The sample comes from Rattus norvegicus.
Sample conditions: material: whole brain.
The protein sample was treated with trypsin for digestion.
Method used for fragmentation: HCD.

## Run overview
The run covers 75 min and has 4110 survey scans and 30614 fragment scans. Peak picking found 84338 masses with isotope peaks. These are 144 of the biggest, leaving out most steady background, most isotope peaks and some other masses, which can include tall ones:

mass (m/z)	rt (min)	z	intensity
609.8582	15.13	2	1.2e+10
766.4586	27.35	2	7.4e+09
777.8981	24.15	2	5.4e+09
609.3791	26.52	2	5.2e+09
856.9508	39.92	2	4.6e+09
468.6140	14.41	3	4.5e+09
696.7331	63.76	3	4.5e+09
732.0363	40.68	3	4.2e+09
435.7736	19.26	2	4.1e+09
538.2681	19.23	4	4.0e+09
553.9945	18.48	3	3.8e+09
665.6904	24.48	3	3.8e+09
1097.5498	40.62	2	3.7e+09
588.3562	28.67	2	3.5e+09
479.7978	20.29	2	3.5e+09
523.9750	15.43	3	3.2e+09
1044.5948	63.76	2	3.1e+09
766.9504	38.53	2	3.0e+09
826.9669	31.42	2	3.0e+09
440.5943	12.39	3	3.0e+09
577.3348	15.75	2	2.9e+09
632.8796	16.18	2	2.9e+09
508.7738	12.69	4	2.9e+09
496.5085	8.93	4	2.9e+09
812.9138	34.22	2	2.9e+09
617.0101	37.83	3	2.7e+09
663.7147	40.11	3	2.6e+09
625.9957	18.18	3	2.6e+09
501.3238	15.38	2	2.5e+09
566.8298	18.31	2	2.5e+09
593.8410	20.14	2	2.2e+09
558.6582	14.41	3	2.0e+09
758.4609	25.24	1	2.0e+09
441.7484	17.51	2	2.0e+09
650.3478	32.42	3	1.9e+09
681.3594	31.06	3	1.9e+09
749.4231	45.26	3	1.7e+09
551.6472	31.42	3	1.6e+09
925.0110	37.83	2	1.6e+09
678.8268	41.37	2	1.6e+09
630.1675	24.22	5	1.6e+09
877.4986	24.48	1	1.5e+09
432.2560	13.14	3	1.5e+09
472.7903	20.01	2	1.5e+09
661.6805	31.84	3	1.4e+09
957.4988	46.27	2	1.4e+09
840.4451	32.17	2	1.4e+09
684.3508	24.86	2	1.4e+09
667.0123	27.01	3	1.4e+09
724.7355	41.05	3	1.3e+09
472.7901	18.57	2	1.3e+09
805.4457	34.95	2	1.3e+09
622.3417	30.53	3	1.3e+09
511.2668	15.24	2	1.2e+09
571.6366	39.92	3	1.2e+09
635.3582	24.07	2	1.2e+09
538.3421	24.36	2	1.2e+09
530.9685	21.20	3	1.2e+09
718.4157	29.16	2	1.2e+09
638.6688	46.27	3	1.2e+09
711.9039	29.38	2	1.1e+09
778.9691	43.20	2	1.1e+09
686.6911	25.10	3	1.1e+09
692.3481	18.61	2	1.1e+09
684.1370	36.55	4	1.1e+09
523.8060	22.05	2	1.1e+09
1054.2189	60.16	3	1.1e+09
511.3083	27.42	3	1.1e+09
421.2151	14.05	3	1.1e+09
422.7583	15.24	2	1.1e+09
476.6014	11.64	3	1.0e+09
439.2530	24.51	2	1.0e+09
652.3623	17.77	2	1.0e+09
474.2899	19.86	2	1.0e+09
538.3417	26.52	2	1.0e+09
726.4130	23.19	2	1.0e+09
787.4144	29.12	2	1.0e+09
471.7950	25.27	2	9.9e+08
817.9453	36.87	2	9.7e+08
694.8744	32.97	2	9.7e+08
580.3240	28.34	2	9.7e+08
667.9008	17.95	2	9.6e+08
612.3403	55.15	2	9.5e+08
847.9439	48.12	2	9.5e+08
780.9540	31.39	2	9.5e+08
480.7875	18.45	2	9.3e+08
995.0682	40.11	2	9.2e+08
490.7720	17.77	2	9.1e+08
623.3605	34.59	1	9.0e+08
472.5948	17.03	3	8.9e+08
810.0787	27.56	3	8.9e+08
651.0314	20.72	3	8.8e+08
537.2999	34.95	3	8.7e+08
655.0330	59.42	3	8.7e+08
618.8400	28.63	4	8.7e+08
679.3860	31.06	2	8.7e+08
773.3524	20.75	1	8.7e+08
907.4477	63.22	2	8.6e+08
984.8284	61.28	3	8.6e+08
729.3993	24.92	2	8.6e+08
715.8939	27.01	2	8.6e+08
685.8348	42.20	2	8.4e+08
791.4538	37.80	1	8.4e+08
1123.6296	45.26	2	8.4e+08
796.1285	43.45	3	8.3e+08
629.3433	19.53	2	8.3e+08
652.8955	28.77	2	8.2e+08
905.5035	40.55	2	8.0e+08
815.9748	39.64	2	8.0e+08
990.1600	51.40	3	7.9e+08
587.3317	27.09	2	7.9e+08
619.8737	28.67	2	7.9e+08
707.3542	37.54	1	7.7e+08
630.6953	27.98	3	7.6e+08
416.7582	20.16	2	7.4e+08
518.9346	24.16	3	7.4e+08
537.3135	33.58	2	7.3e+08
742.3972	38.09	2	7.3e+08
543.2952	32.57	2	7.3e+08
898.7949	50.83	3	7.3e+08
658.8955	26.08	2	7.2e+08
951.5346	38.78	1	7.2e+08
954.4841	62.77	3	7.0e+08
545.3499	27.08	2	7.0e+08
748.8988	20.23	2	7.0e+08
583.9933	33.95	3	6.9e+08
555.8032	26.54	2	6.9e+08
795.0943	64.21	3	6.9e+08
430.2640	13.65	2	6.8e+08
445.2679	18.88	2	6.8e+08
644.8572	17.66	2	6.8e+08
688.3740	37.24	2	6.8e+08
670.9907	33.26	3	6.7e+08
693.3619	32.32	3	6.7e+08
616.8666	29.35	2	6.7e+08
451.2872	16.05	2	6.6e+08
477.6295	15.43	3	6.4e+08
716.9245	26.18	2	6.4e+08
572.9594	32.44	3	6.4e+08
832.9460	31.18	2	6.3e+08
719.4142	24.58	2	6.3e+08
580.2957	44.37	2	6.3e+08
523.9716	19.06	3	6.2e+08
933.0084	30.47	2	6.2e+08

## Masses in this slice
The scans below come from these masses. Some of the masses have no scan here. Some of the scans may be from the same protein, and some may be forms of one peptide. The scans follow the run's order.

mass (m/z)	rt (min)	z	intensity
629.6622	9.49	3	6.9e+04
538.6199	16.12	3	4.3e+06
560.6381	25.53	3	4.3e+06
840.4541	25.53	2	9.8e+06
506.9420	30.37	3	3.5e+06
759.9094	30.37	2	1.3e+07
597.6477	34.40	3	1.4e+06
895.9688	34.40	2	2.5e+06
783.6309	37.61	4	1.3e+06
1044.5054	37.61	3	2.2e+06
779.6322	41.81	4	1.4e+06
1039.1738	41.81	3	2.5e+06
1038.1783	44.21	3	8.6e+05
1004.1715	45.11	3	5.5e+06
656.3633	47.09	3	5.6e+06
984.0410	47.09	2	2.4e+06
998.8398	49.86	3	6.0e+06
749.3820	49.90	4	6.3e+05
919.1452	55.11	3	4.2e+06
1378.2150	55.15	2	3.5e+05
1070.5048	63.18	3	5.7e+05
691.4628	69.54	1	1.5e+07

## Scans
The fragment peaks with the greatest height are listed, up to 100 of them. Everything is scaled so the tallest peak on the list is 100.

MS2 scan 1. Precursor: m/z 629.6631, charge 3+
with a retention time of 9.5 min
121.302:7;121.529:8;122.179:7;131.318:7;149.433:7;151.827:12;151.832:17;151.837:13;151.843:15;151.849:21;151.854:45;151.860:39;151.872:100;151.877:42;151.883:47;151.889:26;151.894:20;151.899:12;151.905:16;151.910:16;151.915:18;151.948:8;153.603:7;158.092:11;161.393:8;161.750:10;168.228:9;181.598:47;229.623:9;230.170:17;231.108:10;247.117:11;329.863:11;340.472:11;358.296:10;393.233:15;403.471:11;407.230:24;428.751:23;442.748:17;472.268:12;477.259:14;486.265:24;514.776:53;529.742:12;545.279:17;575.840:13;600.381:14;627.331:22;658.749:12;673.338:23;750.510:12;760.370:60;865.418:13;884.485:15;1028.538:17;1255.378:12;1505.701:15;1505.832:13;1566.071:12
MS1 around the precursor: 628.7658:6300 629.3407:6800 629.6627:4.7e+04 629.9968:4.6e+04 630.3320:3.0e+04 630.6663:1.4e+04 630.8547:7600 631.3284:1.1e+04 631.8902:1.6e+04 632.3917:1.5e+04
Likeliest peptide: (tmt)-RGGGAAGGASGVSGAGAAGGGR
Certainty: high
Protein: Kelch domain-containing protein 10 (Klhdc10, Q5U3Y0)
Fragment ions: 760.370 y10+, 514.776 b11++, 486.265 b10++, 407.230 b8++, 673.338 y9+, 627.331 b14-H2O++, 442.748 b9++, 1028.538 b11+, 230.170 cleaved tag, 545.279 y7+, 884.485 b9+, 477.259 b10-H2O++, 158.092 y1-NH3+

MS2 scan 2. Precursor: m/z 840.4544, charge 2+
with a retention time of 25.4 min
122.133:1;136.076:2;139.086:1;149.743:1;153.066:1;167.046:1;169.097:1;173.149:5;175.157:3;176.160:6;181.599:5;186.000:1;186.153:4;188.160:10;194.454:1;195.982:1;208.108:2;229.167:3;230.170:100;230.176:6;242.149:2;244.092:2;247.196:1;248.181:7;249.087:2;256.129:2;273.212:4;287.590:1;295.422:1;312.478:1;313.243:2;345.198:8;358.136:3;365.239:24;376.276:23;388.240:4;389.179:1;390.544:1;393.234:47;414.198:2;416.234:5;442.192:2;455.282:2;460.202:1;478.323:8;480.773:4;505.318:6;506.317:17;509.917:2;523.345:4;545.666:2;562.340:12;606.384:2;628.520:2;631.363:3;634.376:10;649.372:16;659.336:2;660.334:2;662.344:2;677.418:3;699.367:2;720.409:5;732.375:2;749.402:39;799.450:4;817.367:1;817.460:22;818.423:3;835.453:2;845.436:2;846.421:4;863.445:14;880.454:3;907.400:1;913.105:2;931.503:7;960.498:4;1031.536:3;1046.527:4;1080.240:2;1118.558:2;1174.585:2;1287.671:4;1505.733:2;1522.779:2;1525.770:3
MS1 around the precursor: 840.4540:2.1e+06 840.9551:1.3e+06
Likeliest peptide: (tmt)-YLQDNPASGEK(tmt)
Certainty: very high
Protein: Lanosterol 14-alpha demethylase (Cyp51a1, Q64654)
Fragment ions: 230.170 cleaved tag, 393.234 b1+, 749.402 b4+, 365.239 a1+, 376.276 y1+, 817.460 y6+, 506.317 b2+, 649.372 y4+, 863.445 b5+, 562.340 y3+, 634.376 b3+, 478.323 a2+, 931.503 y7+, 505.318 y2+, 720.409 y5+, 1046.527 y8+, 1287.671 y10+, 799.450 y6-H2O+, 960.498 b6+, 846.421 b5-NH3+, 358.136 internal-QDN, 631.363 y4-H2O+, 1031.536 b7+, 242.149 internal-LQ, 244.092 internal-QD, 835.453 a5+, 606.384 a3+, 256.129 internal-PAS, 1174.585 y9+, 442.192 internal-PASGE, 136.076 immonium Y, 845.436 b5-H2O+, 732.375 b4-NH3+, 1118.558 b8+, 169.097 internal-PA

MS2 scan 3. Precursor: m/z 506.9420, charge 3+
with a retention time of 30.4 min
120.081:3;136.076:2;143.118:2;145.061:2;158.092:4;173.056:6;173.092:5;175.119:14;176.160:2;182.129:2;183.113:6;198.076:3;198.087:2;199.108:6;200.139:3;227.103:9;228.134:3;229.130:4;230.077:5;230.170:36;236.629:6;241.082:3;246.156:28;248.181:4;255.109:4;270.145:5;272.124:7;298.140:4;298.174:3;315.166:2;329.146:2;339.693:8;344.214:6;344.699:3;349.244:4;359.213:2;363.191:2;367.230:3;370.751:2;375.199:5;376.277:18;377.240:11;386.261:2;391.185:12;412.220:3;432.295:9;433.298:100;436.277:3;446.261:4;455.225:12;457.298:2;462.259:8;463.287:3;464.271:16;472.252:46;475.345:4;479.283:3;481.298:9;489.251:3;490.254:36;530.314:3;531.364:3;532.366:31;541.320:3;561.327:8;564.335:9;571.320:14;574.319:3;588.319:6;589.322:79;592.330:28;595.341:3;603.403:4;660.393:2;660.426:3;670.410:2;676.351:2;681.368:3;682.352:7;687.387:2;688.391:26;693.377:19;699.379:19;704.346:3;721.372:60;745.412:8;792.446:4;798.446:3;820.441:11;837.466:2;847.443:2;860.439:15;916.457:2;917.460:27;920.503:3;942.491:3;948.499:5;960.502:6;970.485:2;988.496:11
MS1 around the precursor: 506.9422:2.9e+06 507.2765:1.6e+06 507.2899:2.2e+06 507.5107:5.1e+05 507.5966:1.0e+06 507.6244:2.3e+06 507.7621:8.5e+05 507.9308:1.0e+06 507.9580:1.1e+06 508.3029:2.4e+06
Likeliest peptide: (tmt)-FSQEVQVPEAR
Certainty: very high
Protein: ribonucleoside-diphosphate reductase (Rrm2b, D4ADQ1)
Fragment ions: 721.372 b4+, 472.252 y4+, 230.170 cleaved tag, 592.330 b3+, 246.156 y2+, 699.379 y6+, 693.377 a4+, 464.271 b2+, 175.119 y1+, 571.320 y5+, 455.225 y4-NH3+, 377.240 b1+, 820.441 b5+, 564.335 a3+, 682.352 y6-NH3+, 236.629 y4++, 948.499 b6+, 375.199 y3+, 298.140 internal-PEA, 158.092 y1-NH3+, 446.261 b2-H2O+, 349.244 a1+, 792.446 a5+, 229.130 y2-NH3+, 120.081 immonium F, 574.319 b3-H2O+, 704.346 b4-NH3+, 436.277 a2+, 798.446 y7+, 681.368 y6-H2O+, 920.503 a6+

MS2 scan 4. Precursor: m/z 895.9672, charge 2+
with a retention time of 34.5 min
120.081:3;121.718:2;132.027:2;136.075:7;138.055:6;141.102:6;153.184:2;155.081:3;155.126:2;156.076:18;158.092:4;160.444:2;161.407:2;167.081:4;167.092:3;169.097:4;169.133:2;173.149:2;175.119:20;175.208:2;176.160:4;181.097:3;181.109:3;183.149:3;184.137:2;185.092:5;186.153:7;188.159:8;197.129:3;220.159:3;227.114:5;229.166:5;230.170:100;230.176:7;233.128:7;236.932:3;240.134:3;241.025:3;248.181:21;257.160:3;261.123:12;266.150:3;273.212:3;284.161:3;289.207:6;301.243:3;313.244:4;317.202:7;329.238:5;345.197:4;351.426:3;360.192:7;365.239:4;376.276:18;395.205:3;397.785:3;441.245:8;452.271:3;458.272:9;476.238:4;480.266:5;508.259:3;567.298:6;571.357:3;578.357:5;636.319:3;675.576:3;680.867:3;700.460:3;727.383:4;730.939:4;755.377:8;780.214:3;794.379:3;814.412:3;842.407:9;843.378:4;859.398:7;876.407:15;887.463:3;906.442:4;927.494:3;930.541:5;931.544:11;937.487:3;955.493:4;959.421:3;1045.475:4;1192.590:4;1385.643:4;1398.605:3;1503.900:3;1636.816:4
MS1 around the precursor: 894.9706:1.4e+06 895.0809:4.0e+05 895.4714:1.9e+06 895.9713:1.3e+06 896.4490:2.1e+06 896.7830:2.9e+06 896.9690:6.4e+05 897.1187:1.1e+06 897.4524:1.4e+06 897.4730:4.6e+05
Likeliest peptide: (tmt)-SYSSTSIEEAMK(tmt)
Certainty: very high
Protein: Similar to RalBP1 associated Eps domain containing protein 2 (RalBP1-interacting protein 2) (Predicted) (Reps2, A6K2P2)
Fragment ions: 230.170 cleaved tag, 376.276 y1+, 842.407 b6+, 755.377 b5+, 317.202 b1+, 136.075 immonium Y, 567.298 b3+, 289.207 a1+, 480.266 b2+, 578.357 y3+, 727.383 a5+, 955.493 b7+, 937.487 b7-H2O+, 814.412 a6+, 452.271 a2+, 927.494 a7+, 636.319 b4-H2O+

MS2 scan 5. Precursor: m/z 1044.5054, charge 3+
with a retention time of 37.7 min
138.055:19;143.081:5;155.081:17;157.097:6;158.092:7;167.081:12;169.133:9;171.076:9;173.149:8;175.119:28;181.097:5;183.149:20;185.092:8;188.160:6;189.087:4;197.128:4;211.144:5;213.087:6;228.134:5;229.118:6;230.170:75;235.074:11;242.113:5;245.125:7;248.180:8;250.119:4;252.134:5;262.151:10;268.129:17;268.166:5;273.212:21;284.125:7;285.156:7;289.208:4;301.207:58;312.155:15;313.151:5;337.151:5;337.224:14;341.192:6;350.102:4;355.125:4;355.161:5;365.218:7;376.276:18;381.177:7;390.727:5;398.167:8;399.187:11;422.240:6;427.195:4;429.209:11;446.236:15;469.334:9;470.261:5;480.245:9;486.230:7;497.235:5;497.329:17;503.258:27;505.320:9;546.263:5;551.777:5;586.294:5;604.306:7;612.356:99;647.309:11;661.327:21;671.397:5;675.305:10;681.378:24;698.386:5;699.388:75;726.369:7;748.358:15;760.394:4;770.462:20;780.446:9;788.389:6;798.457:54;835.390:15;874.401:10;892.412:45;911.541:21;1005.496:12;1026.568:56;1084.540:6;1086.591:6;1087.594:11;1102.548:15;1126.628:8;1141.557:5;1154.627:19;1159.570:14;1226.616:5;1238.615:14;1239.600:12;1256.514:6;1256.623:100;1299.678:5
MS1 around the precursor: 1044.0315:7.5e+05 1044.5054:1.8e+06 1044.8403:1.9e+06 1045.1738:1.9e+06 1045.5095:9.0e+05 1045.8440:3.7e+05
Likeliest peptide: (tmt)-APVDSVLDQPSTSM(ox)SDPGPLGSSGTGPSSR
Certainty: very high
Protein: Rab11 family-interacting protein 5 (Rab11fip5, A0A0G2K1W1)
Fragment ions: 1256.623 y14+, 612.356 b4+, 230.170 cleaved tag, 699.388 b5+, 301.207 b1+, 1026.568 b8+, 798.457 b6+, 892.412 y10+, 175.119 y1+, 503.258 y5+, 681.378 b5-H2O+, 273.212 a1+, 911.541 b7+, 661.327 y7+, 183.149 internal-PL-CO, 770.462 a6+, 1154.627 b9+, 155.081 internal-PG, 497.329 b3+, 312.155 internal-PVD, 748.358 y8+, 835.390 y9+, 446.236 y4+, 1102.548 y12+, 1159.570 y13+, 1238.615 y14-H2O+, 1005.496 y11+, 167.081 internal-PS-H2O, 1239.600 y14-NH3+, 399.187 internal-PVDS, 235.074 internal-SM(ox), 429.209 y4-NH3+, 262.151 y2+, 874.401 y10-H2O+, 469.334 a3+, 169.133 internal-PV-CO, 171.076 internal-ST-H2O, 780.446 b6-H2O+, 1126.628 a9+, 185.092 internal-PS, 245.125 y2-NH3+, 365.218 internal-PGPL, 604.306 y6+, 486.230 y5-NH3+, 158.092 y1-NH3+, 157.097 internal-PS-CO, 1084.540 y12-H2O+, 229.118 internal-LD, 213.087 internal-DP, 422.240 internal-PGPLG, 211.144 internal-PL, 268.166 internal-GPL, 671.397 a5+, 1141.557 y13-H2O+, 252.134 y5++, 586.294 y6-H2O+, 242.113 internal-GPS, 313.151 internal-QPS, 551.777 y12++, 189.087 internal-ST, 197.128 internal-PV, 350.102 internal-M(ox)SD

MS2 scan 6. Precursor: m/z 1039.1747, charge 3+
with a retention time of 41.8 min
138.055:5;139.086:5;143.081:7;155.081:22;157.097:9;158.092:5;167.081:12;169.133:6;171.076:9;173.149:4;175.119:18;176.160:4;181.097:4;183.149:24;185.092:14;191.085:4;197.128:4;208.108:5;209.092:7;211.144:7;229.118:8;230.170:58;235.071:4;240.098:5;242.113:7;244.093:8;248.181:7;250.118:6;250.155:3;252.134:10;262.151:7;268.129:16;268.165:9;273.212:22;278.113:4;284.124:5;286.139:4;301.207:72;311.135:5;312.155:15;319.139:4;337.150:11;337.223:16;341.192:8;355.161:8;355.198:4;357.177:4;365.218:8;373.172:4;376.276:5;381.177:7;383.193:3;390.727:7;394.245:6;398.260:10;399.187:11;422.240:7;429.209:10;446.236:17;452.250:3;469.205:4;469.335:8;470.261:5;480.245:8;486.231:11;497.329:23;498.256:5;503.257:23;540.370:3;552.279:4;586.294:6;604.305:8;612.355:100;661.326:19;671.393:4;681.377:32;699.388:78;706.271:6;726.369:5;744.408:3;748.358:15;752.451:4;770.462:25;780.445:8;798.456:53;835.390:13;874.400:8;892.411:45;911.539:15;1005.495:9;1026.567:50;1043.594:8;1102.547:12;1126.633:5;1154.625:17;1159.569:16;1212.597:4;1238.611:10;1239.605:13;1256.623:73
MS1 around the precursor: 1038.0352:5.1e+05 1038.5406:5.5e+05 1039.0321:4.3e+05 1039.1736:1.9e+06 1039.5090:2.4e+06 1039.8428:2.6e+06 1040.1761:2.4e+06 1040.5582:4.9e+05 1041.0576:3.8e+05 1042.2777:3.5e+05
Against scan 5, the neutral mass is about 15.99 Da lighter. Recurring here: scan 5's y7+, y8+, y9+, y10+, y11+, y12+, y13+ and y14+.
Likeliest peptide: (tmt)-APVDSVLDQPSTSMSDPGPLGSSGTGPSSR
Certainty: very high
Protein: Rab11 family-interacting protein 5 (Rab11fip5, A0A0G2K1W1)
Fragment ions: 612.355 b4+, 699.388 b5+, 1256.623 y14+, 301.207 b1+, 230.170 cleaved tag, 798.456 b6+, 1026.567 b8+, 892.411 y10+, 681.377 b5-H2O+, 770.462 a6+, 183.149 internal-PL-CO, 497.329 b3+, 503.257 y5+, 273.212 a1+, 155.081 internal-PG, 661.326 y7+, 175.119 y1+, 1154.625 b9+, 446.236 y4+, 268.129 internal-PST-H2O, 1159.569 y13+, 312.155 internal-PVD, 911.539 b7+, 748.358 y8+, 185.092 internal-PS, 1239.605 y14-NH3+, 835.390 y9+, 167.081 internal-PS-H2O, 1102.547 y12+, 399.187 internal-PVDS, 486.231 y5-NH3+, 252.134 y5++, 1238.611 y14-H2O+, 429.209 y4-NH3+, 398.260 b2+, 157.097 internal-PS-CO, 1005.495 y11+, 268.165 internal-GPL, 469.335 a3+, 244.093 internal-DQ, 874.400 y10-H2O+, 780.445 b6-H2O+, 229.118 internal-LD, 365.218 internal-PGPL, 604.305 y6+, 422.240 internal-PGPLG, 262.151 y2+, 211.144 internal-PL, 242.113 internal-GPS, 586.294 y6-H2O+, 169.133 internal-PV-CO, 498.256 internal-PVDSV, 1126.633 a9+, 158.092 y1-NH3+, 286.139 internal-PST, 671.393 a5+, 197.128 internal-PV, 373.172 internal-PSTS, 355.198 internal-PLGS, 357.177 internal-LDQ

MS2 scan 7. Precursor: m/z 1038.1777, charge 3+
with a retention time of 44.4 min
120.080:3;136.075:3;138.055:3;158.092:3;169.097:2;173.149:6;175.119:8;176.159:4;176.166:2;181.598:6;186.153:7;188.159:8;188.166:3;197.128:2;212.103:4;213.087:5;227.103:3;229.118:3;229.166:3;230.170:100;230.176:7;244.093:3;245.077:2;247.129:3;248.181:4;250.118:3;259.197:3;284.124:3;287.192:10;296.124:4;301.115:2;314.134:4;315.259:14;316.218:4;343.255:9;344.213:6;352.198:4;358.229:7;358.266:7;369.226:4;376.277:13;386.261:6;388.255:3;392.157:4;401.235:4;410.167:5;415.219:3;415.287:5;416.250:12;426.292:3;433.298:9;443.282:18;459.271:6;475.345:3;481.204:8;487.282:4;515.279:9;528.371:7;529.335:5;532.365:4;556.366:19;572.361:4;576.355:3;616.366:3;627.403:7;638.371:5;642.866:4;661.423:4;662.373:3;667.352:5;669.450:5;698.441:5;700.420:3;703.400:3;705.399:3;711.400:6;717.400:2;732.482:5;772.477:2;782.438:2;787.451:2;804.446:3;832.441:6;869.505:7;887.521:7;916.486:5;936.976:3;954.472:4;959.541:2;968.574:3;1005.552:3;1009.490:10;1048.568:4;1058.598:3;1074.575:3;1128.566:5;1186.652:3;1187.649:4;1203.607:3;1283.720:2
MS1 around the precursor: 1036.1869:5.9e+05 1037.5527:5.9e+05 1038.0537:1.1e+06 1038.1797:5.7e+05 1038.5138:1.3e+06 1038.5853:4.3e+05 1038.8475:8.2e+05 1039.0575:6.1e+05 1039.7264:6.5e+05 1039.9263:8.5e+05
Likeliest peptide: (tmt)-NVLAAGNVSGEELDENYVPMNPNSPPR
Certainty: high
Protein: GRB2-associated binding protein 1 (Gab1, A0ABK0M2Z7)
Fragment ions: 230.170 cleaved tag, 556.366 b3+, 443.282 b2+, 1009.490 y9+, 175.119 y1+, 627.403 b4+, 528.371 a3+, 869.505 b7+, 344.213 b1+, 667.352 y6+, 698.441 b5+, 415.287 a2+, 316.218 a1+, 352.198 y3-NH3+, 369.226 y3+, 136.075 immonium Y, 968.574 b8+, 158.092 y1-NH3+

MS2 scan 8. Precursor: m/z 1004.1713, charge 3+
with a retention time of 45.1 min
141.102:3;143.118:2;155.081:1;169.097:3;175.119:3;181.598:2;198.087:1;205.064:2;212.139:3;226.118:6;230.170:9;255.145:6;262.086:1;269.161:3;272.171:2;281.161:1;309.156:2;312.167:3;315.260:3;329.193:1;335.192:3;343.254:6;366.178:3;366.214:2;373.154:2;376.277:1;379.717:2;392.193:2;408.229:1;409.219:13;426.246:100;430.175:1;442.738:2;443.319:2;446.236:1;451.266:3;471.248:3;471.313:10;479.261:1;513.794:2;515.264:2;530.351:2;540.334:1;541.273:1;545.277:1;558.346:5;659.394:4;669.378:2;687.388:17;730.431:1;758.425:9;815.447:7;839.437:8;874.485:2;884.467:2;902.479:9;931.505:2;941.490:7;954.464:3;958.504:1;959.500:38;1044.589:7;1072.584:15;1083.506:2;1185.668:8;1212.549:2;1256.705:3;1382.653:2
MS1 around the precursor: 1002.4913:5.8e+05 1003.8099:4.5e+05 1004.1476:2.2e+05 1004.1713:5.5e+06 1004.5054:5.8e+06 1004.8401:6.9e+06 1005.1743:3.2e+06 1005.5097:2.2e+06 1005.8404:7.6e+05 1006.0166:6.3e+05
Likeliest peptide: (tmt)-LQSEAGSGILAPAGM(ox)GLEEDGLQDPGPR
Certainty: very high
Protein: Rab11 family-interacting protein 5 (Rab11fip5, A0A0G2K1W1)
Fragment ions: 426.246 y4+, 959.500 b8+, 687.388 b4+, 1072.584 b9+, 409.219 y4-NH3+, 471.313 b2+, 758.425 b5+, 902.479 b7+, 230.170 cleaved tag, 839.437 y8+, 1185.668 b10+, 1044.589 a9+, 941.490 b8-H2O+, 815.447 b6+, 255.145 y2-NH3+, 226.118 internal-PAG, 343.254 b1+, 558.346 b3+, 659.394 a4+, 312.167 y3-NH3+, 141.102 internal-AP-CO, 169.097 internal-AP, 1256.705 b11+, 315.260 a1+, 954.464 y9+, 175.119 y1+, 373.154 internal-PAGM(ox), 272.171 y2+, 874.485 a7+, 931.505 a8+, 1212.549 y11+, 1083.506 y10+, 205.064 internal-GM(ox), 884.467 b7-H2O+, 1382.653 y13+, 443.319 a2+, 669.378 b4-H2O+, 530.351 a3+, 329.193 y3+, 262.086 internal-GM(ox)G, 155.081 internal-PG, 730.431 a5+, 430.175 internal-PAGM(ox)G, 541.273 y5+, 540.334 b3-H2O+

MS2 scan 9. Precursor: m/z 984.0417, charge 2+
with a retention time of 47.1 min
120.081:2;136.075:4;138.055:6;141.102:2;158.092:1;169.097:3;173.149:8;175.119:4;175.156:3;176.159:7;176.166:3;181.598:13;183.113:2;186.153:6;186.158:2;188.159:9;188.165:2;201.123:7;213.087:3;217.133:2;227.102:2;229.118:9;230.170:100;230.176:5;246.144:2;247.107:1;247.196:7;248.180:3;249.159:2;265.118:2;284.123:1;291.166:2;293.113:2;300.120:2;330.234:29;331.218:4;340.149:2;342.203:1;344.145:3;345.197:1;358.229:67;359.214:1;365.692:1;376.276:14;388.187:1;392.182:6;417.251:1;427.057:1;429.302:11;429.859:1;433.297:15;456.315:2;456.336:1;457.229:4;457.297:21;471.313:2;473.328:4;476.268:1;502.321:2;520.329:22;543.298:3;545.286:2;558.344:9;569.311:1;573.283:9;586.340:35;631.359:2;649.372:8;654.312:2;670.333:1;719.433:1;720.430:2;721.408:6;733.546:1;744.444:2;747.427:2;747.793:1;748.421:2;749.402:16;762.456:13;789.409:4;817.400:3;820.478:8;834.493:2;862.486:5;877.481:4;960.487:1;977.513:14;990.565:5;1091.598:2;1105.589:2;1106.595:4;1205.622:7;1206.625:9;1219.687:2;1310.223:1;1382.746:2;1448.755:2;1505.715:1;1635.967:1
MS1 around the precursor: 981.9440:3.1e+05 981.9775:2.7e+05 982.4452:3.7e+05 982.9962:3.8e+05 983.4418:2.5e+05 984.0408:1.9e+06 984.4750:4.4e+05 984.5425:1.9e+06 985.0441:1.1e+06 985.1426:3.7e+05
Likeliest peptide: (tmt)-QVEYLDLDLESGK(tmt)
Certainty: very high
Protein: GRB2-associated binding protein 1 (Gab1, A0ABK0M2Z7)
Fragment ions: 230.170 cleaved tag, 358.229 b1+, 586.340 b3+, 330.234 a1+, 520.329 y3+, 457.297 b2+, 749.402 b4+, 433.297 y2+, 376.276 y1+, 977.513 b6+, 762.456 y5+, 429.302 a2+, 229.118 internal-VE, 558.344 a3+, 1206.625 b8+ isotope, 649.372 y4+, 201.123 internal-VE-CO, 1205.622 b8+, 721.408 a4+, 392.182 internal-VEY, 990.565 y7+, 862.486 b5+, 877.481 y6+, 136.075 immonium Y, 457.229 internal-LDLD, 344.145 internal-DLD, 1105.589 y8+, 265.118 internal-EY-CO, 834.493 a5+, 293.113 internal-EY, 744.444 y5-H2O+, 502.321 y3-H2O+, 631.359 y4-H2O+, 569.311 b3-NH3+, 960.487 b6-NH3+, 342.203 internal-LDL

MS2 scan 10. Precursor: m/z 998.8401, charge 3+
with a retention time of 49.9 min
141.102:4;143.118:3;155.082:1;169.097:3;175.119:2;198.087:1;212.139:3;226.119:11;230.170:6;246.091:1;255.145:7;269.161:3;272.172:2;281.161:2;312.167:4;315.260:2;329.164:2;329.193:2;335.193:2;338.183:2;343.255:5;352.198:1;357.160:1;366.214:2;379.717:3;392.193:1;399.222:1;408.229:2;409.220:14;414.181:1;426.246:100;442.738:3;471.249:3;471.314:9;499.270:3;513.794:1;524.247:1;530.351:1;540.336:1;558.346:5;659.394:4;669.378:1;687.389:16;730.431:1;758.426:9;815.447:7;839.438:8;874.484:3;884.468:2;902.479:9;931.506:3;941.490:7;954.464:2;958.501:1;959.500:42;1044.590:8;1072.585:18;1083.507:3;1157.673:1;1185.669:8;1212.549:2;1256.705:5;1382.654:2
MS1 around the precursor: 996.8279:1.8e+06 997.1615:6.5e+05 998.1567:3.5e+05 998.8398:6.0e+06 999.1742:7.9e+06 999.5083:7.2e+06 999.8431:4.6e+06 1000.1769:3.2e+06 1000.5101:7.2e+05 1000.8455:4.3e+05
Compared with scan 8, this peptide measures about 15.99 Da lighter. Shared peaks include scan 8's y2+, y3+, y4+, y8+, y9+, y10+, y11+ and y13+.
Likeliest peptide: (tmt)-LQSEAGSGILAPAGMGLEEDGLQDPGPR
Certainty: very high
Protein: Rab11 family-interacting protein 5 (Rab11fip5, A0A0G2K1W1)
Fragment ions: 426.246 y4+, 959.500 b8+, 1072.585 b9+, 687.389 b4+, 409.220 y4-NH3+, 226.119 internal-PAG, 758.426 b5+, 471.314 b2+, 902.479 b7+, 839.438 y8+, 1044.590 a9+, 1185.669 b10+, 941.490 b8-H2O+, 255.145 y2-NH3+, 815.447 b6+, 230.170 cleaved tag, 343.255 b1+, 1256.705 b11+, 558.346 b3+, 312.167 y3-NH3+, 141.102 internal-AP-CO, 659.394 a4+, 169.097 internal-AP, 874.484 a7+, 1083.507 y10+, 931.506 a8+, 1212.549 y11+, 272.172 y2+, 175.119 y1+, 954.464 y9+, 315.260 a1+, 884.468 b7-H2O+, 329.193 y3+, 1382.654 y13+, 530.351 a3+, 730.431 a5+, 524.247 y5-NH3+, 246.091 internal-GMG, 414.181 internal-PAGMG, 669.378 b4-H2O+, 1157.673 a10+, 540.336 b3-H2O+, 155.082 internal-PG, 357.160 internal-PAGM

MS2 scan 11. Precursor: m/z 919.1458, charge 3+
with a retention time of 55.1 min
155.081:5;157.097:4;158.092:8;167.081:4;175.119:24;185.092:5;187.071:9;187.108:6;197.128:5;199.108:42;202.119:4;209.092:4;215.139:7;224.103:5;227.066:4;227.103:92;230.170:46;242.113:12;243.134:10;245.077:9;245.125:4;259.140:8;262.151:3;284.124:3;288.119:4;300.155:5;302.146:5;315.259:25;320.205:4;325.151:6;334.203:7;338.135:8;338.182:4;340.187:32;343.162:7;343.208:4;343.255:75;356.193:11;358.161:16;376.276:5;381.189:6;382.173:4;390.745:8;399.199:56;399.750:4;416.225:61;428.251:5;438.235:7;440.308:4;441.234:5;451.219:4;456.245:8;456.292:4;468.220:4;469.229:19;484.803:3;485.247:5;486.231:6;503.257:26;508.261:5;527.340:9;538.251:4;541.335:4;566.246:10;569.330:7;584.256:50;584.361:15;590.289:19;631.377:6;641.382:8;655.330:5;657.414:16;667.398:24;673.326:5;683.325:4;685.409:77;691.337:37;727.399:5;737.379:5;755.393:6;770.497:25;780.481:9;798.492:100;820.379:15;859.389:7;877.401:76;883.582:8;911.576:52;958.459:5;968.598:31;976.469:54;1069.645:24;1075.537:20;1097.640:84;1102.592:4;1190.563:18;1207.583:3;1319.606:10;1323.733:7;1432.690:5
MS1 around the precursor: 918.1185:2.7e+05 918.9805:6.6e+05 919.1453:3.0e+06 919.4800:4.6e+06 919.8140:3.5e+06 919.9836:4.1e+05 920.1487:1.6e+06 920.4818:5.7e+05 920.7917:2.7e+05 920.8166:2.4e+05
Likeliest peptide: (tmt)-LPSGTLIGEPELEDVVGETSSPGSR
Certainty: very high
Protein: Rab11 family-interacting protein 5 (Rab11fip5, A0A0G2K1W1)
Fragment ions: 798.492 b6+, 227.103 internal-EP, 1097.640 b9+, 685.409 b5+, 877.401 y9+, 343.255 b1+, 416.225 y4+, 399.199 y4-NH3+, 976.469 y10+, 911.576 b7+, 584.256 internal-PELED, 230.170 cleaved tag, 199.108 internal-EP-CO, 691.337 y7+, 340.187 internal-PEL, 968.598 b8+, 503.257 y5+, 770.497 a6+, 315.259 a1+, 667.398 b5-H2O+, 175.119 y1+, 1069.645 a9+, 1075.537 y11+, 469.229 internal-EPEL, 590.289 y6+, 1190.563 y12+, 657.414 a5+, 358.161 internal-LED, 820.379 y8+, 584.361 b4+, 242.113 internal-PSG, 243.134 internal-EL, 1319.606 y13+, 187.071 internal-GE, 780.481 b6-H2O+, 527.340 b3+, 245.077 internal-ED, 456.245 internal-PSGTL, 158.092 y1-NH3+, 883.582 a7+, 859.389 y9-H2O+, 343.162 internal-PSGT, 215.139 internal-TL, 1323.733 b11+, 569.330 internal-PSGTLI, 486.231 y5-NH3+, 302.146 y3-NH3+, 485.247 y5-H2O+, 197.128 internal-TL-H2O, 155.081 internal-PG, 300.155 internal-IGE, 673.326 y7-H2O+, 958.459 y10-H2O+, 185.092 internal-PS, 1432.690 y14+, 224.103 internal-PSG-H2O, 288.119 internal-GET, 157.097 internal-VG, 683.325 internal-PELEDV, 245.125 y2-NH3+, 167.081 internal-PS-H2O, 440.308 b2+, 209.092 internal-EP-H2O, 227.066 internal-ED-H2O, 262.151 y2+, 284.124 internal-GEP

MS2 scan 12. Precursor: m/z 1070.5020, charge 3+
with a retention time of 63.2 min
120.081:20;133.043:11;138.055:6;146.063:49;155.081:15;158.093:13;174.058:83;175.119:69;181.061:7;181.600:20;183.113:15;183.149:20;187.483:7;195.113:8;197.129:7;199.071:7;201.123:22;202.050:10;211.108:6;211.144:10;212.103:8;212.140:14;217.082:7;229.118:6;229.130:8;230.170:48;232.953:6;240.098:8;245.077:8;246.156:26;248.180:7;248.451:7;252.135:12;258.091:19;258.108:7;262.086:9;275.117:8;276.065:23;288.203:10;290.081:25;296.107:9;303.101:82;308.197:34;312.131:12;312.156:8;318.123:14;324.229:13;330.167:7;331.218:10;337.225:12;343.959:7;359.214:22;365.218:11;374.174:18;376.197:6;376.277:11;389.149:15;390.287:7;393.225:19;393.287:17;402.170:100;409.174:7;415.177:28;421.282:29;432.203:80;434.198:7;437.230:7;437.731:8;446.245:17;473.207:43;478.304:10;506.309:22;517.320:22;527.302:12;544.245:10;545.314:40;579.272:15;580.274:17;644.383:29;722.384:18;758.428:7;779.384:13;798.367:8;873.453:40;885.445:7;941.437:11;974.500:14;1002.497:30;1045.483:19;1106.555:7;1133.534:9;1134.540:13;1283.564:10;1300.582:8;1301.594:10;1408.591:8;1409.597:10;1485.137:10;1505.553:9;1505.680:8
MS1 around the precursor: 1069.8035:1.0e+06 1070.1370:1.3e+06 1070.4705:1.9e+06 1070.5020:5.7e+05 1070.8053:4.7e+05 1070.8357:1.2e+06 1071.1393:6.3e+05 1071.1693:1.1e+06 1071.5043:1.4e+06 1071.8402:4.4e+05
Likeliest peptide: (ac)-MEVAAGGGGGAGPPLLLSDSEQQC(cam)YSELFAR
Certainty: high
Protein: Similar to RalBP1 associated Eps domain containing protein 2 (RalBP1-interacting protein 2) (Predicted) (Reps2, A6K2P2)
Fragment ions: 402.170 b3+, 174.058 b1+, 303.101 b2+, 175.119 y1+, 146.063 a1+, 473.207 b4+, 308.197 internal-PPL, 421.282 internal-PPLL, 246.156 y2+, 506.309 y4+, 120.081 immonium F, 1045.483 y8+, 393.225 y3+, 374.174 a3+, 722.384 y6+, 158.093 y1-NH3+, 324.229 internal-PLL, 252.135 internal-GPP, 365.218 internal-GPPL, 133.043 immonium C(cam), 544.245 b5+, 1301.594 y10+, 312.156 internal-SEL-H2O, 229.130 y2-NH3+, 330.167 internal-SEL, 885.445 y7+, 376.197 y3-NH3+

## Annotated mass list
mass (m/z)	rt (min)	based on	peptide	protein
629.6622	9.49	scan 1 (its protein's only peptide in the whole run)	(tmt)-RGGGAAGGASGVSGAGAAGGGR	Klhdc10 (rests on one peptide)
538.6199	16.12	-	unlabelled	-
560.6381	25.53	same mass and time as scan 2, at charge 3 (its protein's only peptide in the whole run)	(tmt)-YLQDNPASGEK(tmt)	Cyp51a1 (rests on one peptide)
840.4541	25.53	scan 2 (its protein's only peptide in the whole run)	(tmt)-YLQDNPASGEK(tmt)	Cyp51a1 (rests on one peptide)
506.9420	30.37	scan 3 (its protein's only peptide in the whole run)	(tmt)-FSQEVQVPEAR	Rrm2b (rests on one peptide)
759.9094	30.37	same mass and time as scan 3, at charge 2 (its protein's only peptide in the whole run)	(tmt)-FSQEVQVPEAR	Rrm2b (rests on one peptide)
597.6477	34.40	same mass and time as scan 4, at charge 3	(tmt)-SYSSTSIEEAMK(tmt)	Reps2
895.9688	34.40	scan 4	(tmt)-SYSSTSIEEAMK(tmt)	Reps2
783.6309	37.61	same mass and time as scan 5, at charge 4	(tmt)-APVDSVLDQPSTSM(ox)SDPGPLGSSGTGPSSR	Rab11fip5
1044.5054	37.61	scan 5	(tmt)-APVDSVLDQPSTSM(ox)SDPGPLGSSGTGPSSR	Rab11fip5
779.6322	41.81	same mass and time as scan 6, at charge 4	(tmt)-APVDSVLDQPSTSMSDPGPLGSSGTGPSSR	Rab11fip5
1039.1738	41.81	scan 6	(tmt)-APVDSVLDQPSTSMSDPGPLGSSGTGPSSR	Rab11fip5
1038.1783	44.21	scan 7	(tmt)-NVLAAGNVSGEELDENYVPMNPNSPPR	Gab1
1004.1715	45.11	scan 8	(tmt)-LQSEAGSGILAPAGM(ox)GLEEDGLQDPGPR	Rab11fip5
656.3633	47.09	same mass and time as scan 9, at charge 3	(tmt)-QVEYLDLDLESGK(tmt)	Gab1
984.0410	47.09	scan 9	(tmt)-QVEYLDLDLESGK(tmt)	Gab1
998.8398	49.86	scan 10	(tmt)-LQSEAGSGILAPAGMGLEEDGLQDPGPR	Rab11fip5
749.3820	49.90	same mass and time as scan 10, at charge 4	(tmt)-LQSEAGSGILAPAGMGLEEDGLQDPGPR	Rab11fip5
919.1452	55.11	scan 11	(tmt)-LPSGTLIGEPELEDVVGETSSPGSR	Rab11fip5
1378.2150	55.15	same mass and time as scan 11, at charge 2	(tmt)-LPSGTLIGEPELEDVVGETSSPGSR	Rab11fip5
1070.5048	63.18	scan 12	(ac)-MEVAAGGGGGAGPPLLLSDSEQQC(cam)YSELFAR	Reps2
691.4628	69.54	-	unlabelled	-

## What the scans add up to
- Scans 4 and 12: 2 peptides of Similar to RalBP1 associated Eps domain containing protein 2 (RalBP1-interacting protein 2) (Predicted) (Reps2, A6K2P2). These scans cover residues 1-31 and 450-461 of its 649 residues.
- Scans 5, 6, 8, 10 and 11: 3 peptides of Rab11 family-interacting protein 5 (Rab11fip5, A0A0G2K1W1). These scans cover residues 651-678, 706-735 and 949-973 of its 1317 residues.
- Scans 7 and 9: 2 peptides of GRB2-associated binding protein 1 (Gab1, A0ABK0M2Z7). These scans cover residues 458-484 and 681-693 of its 751 residues.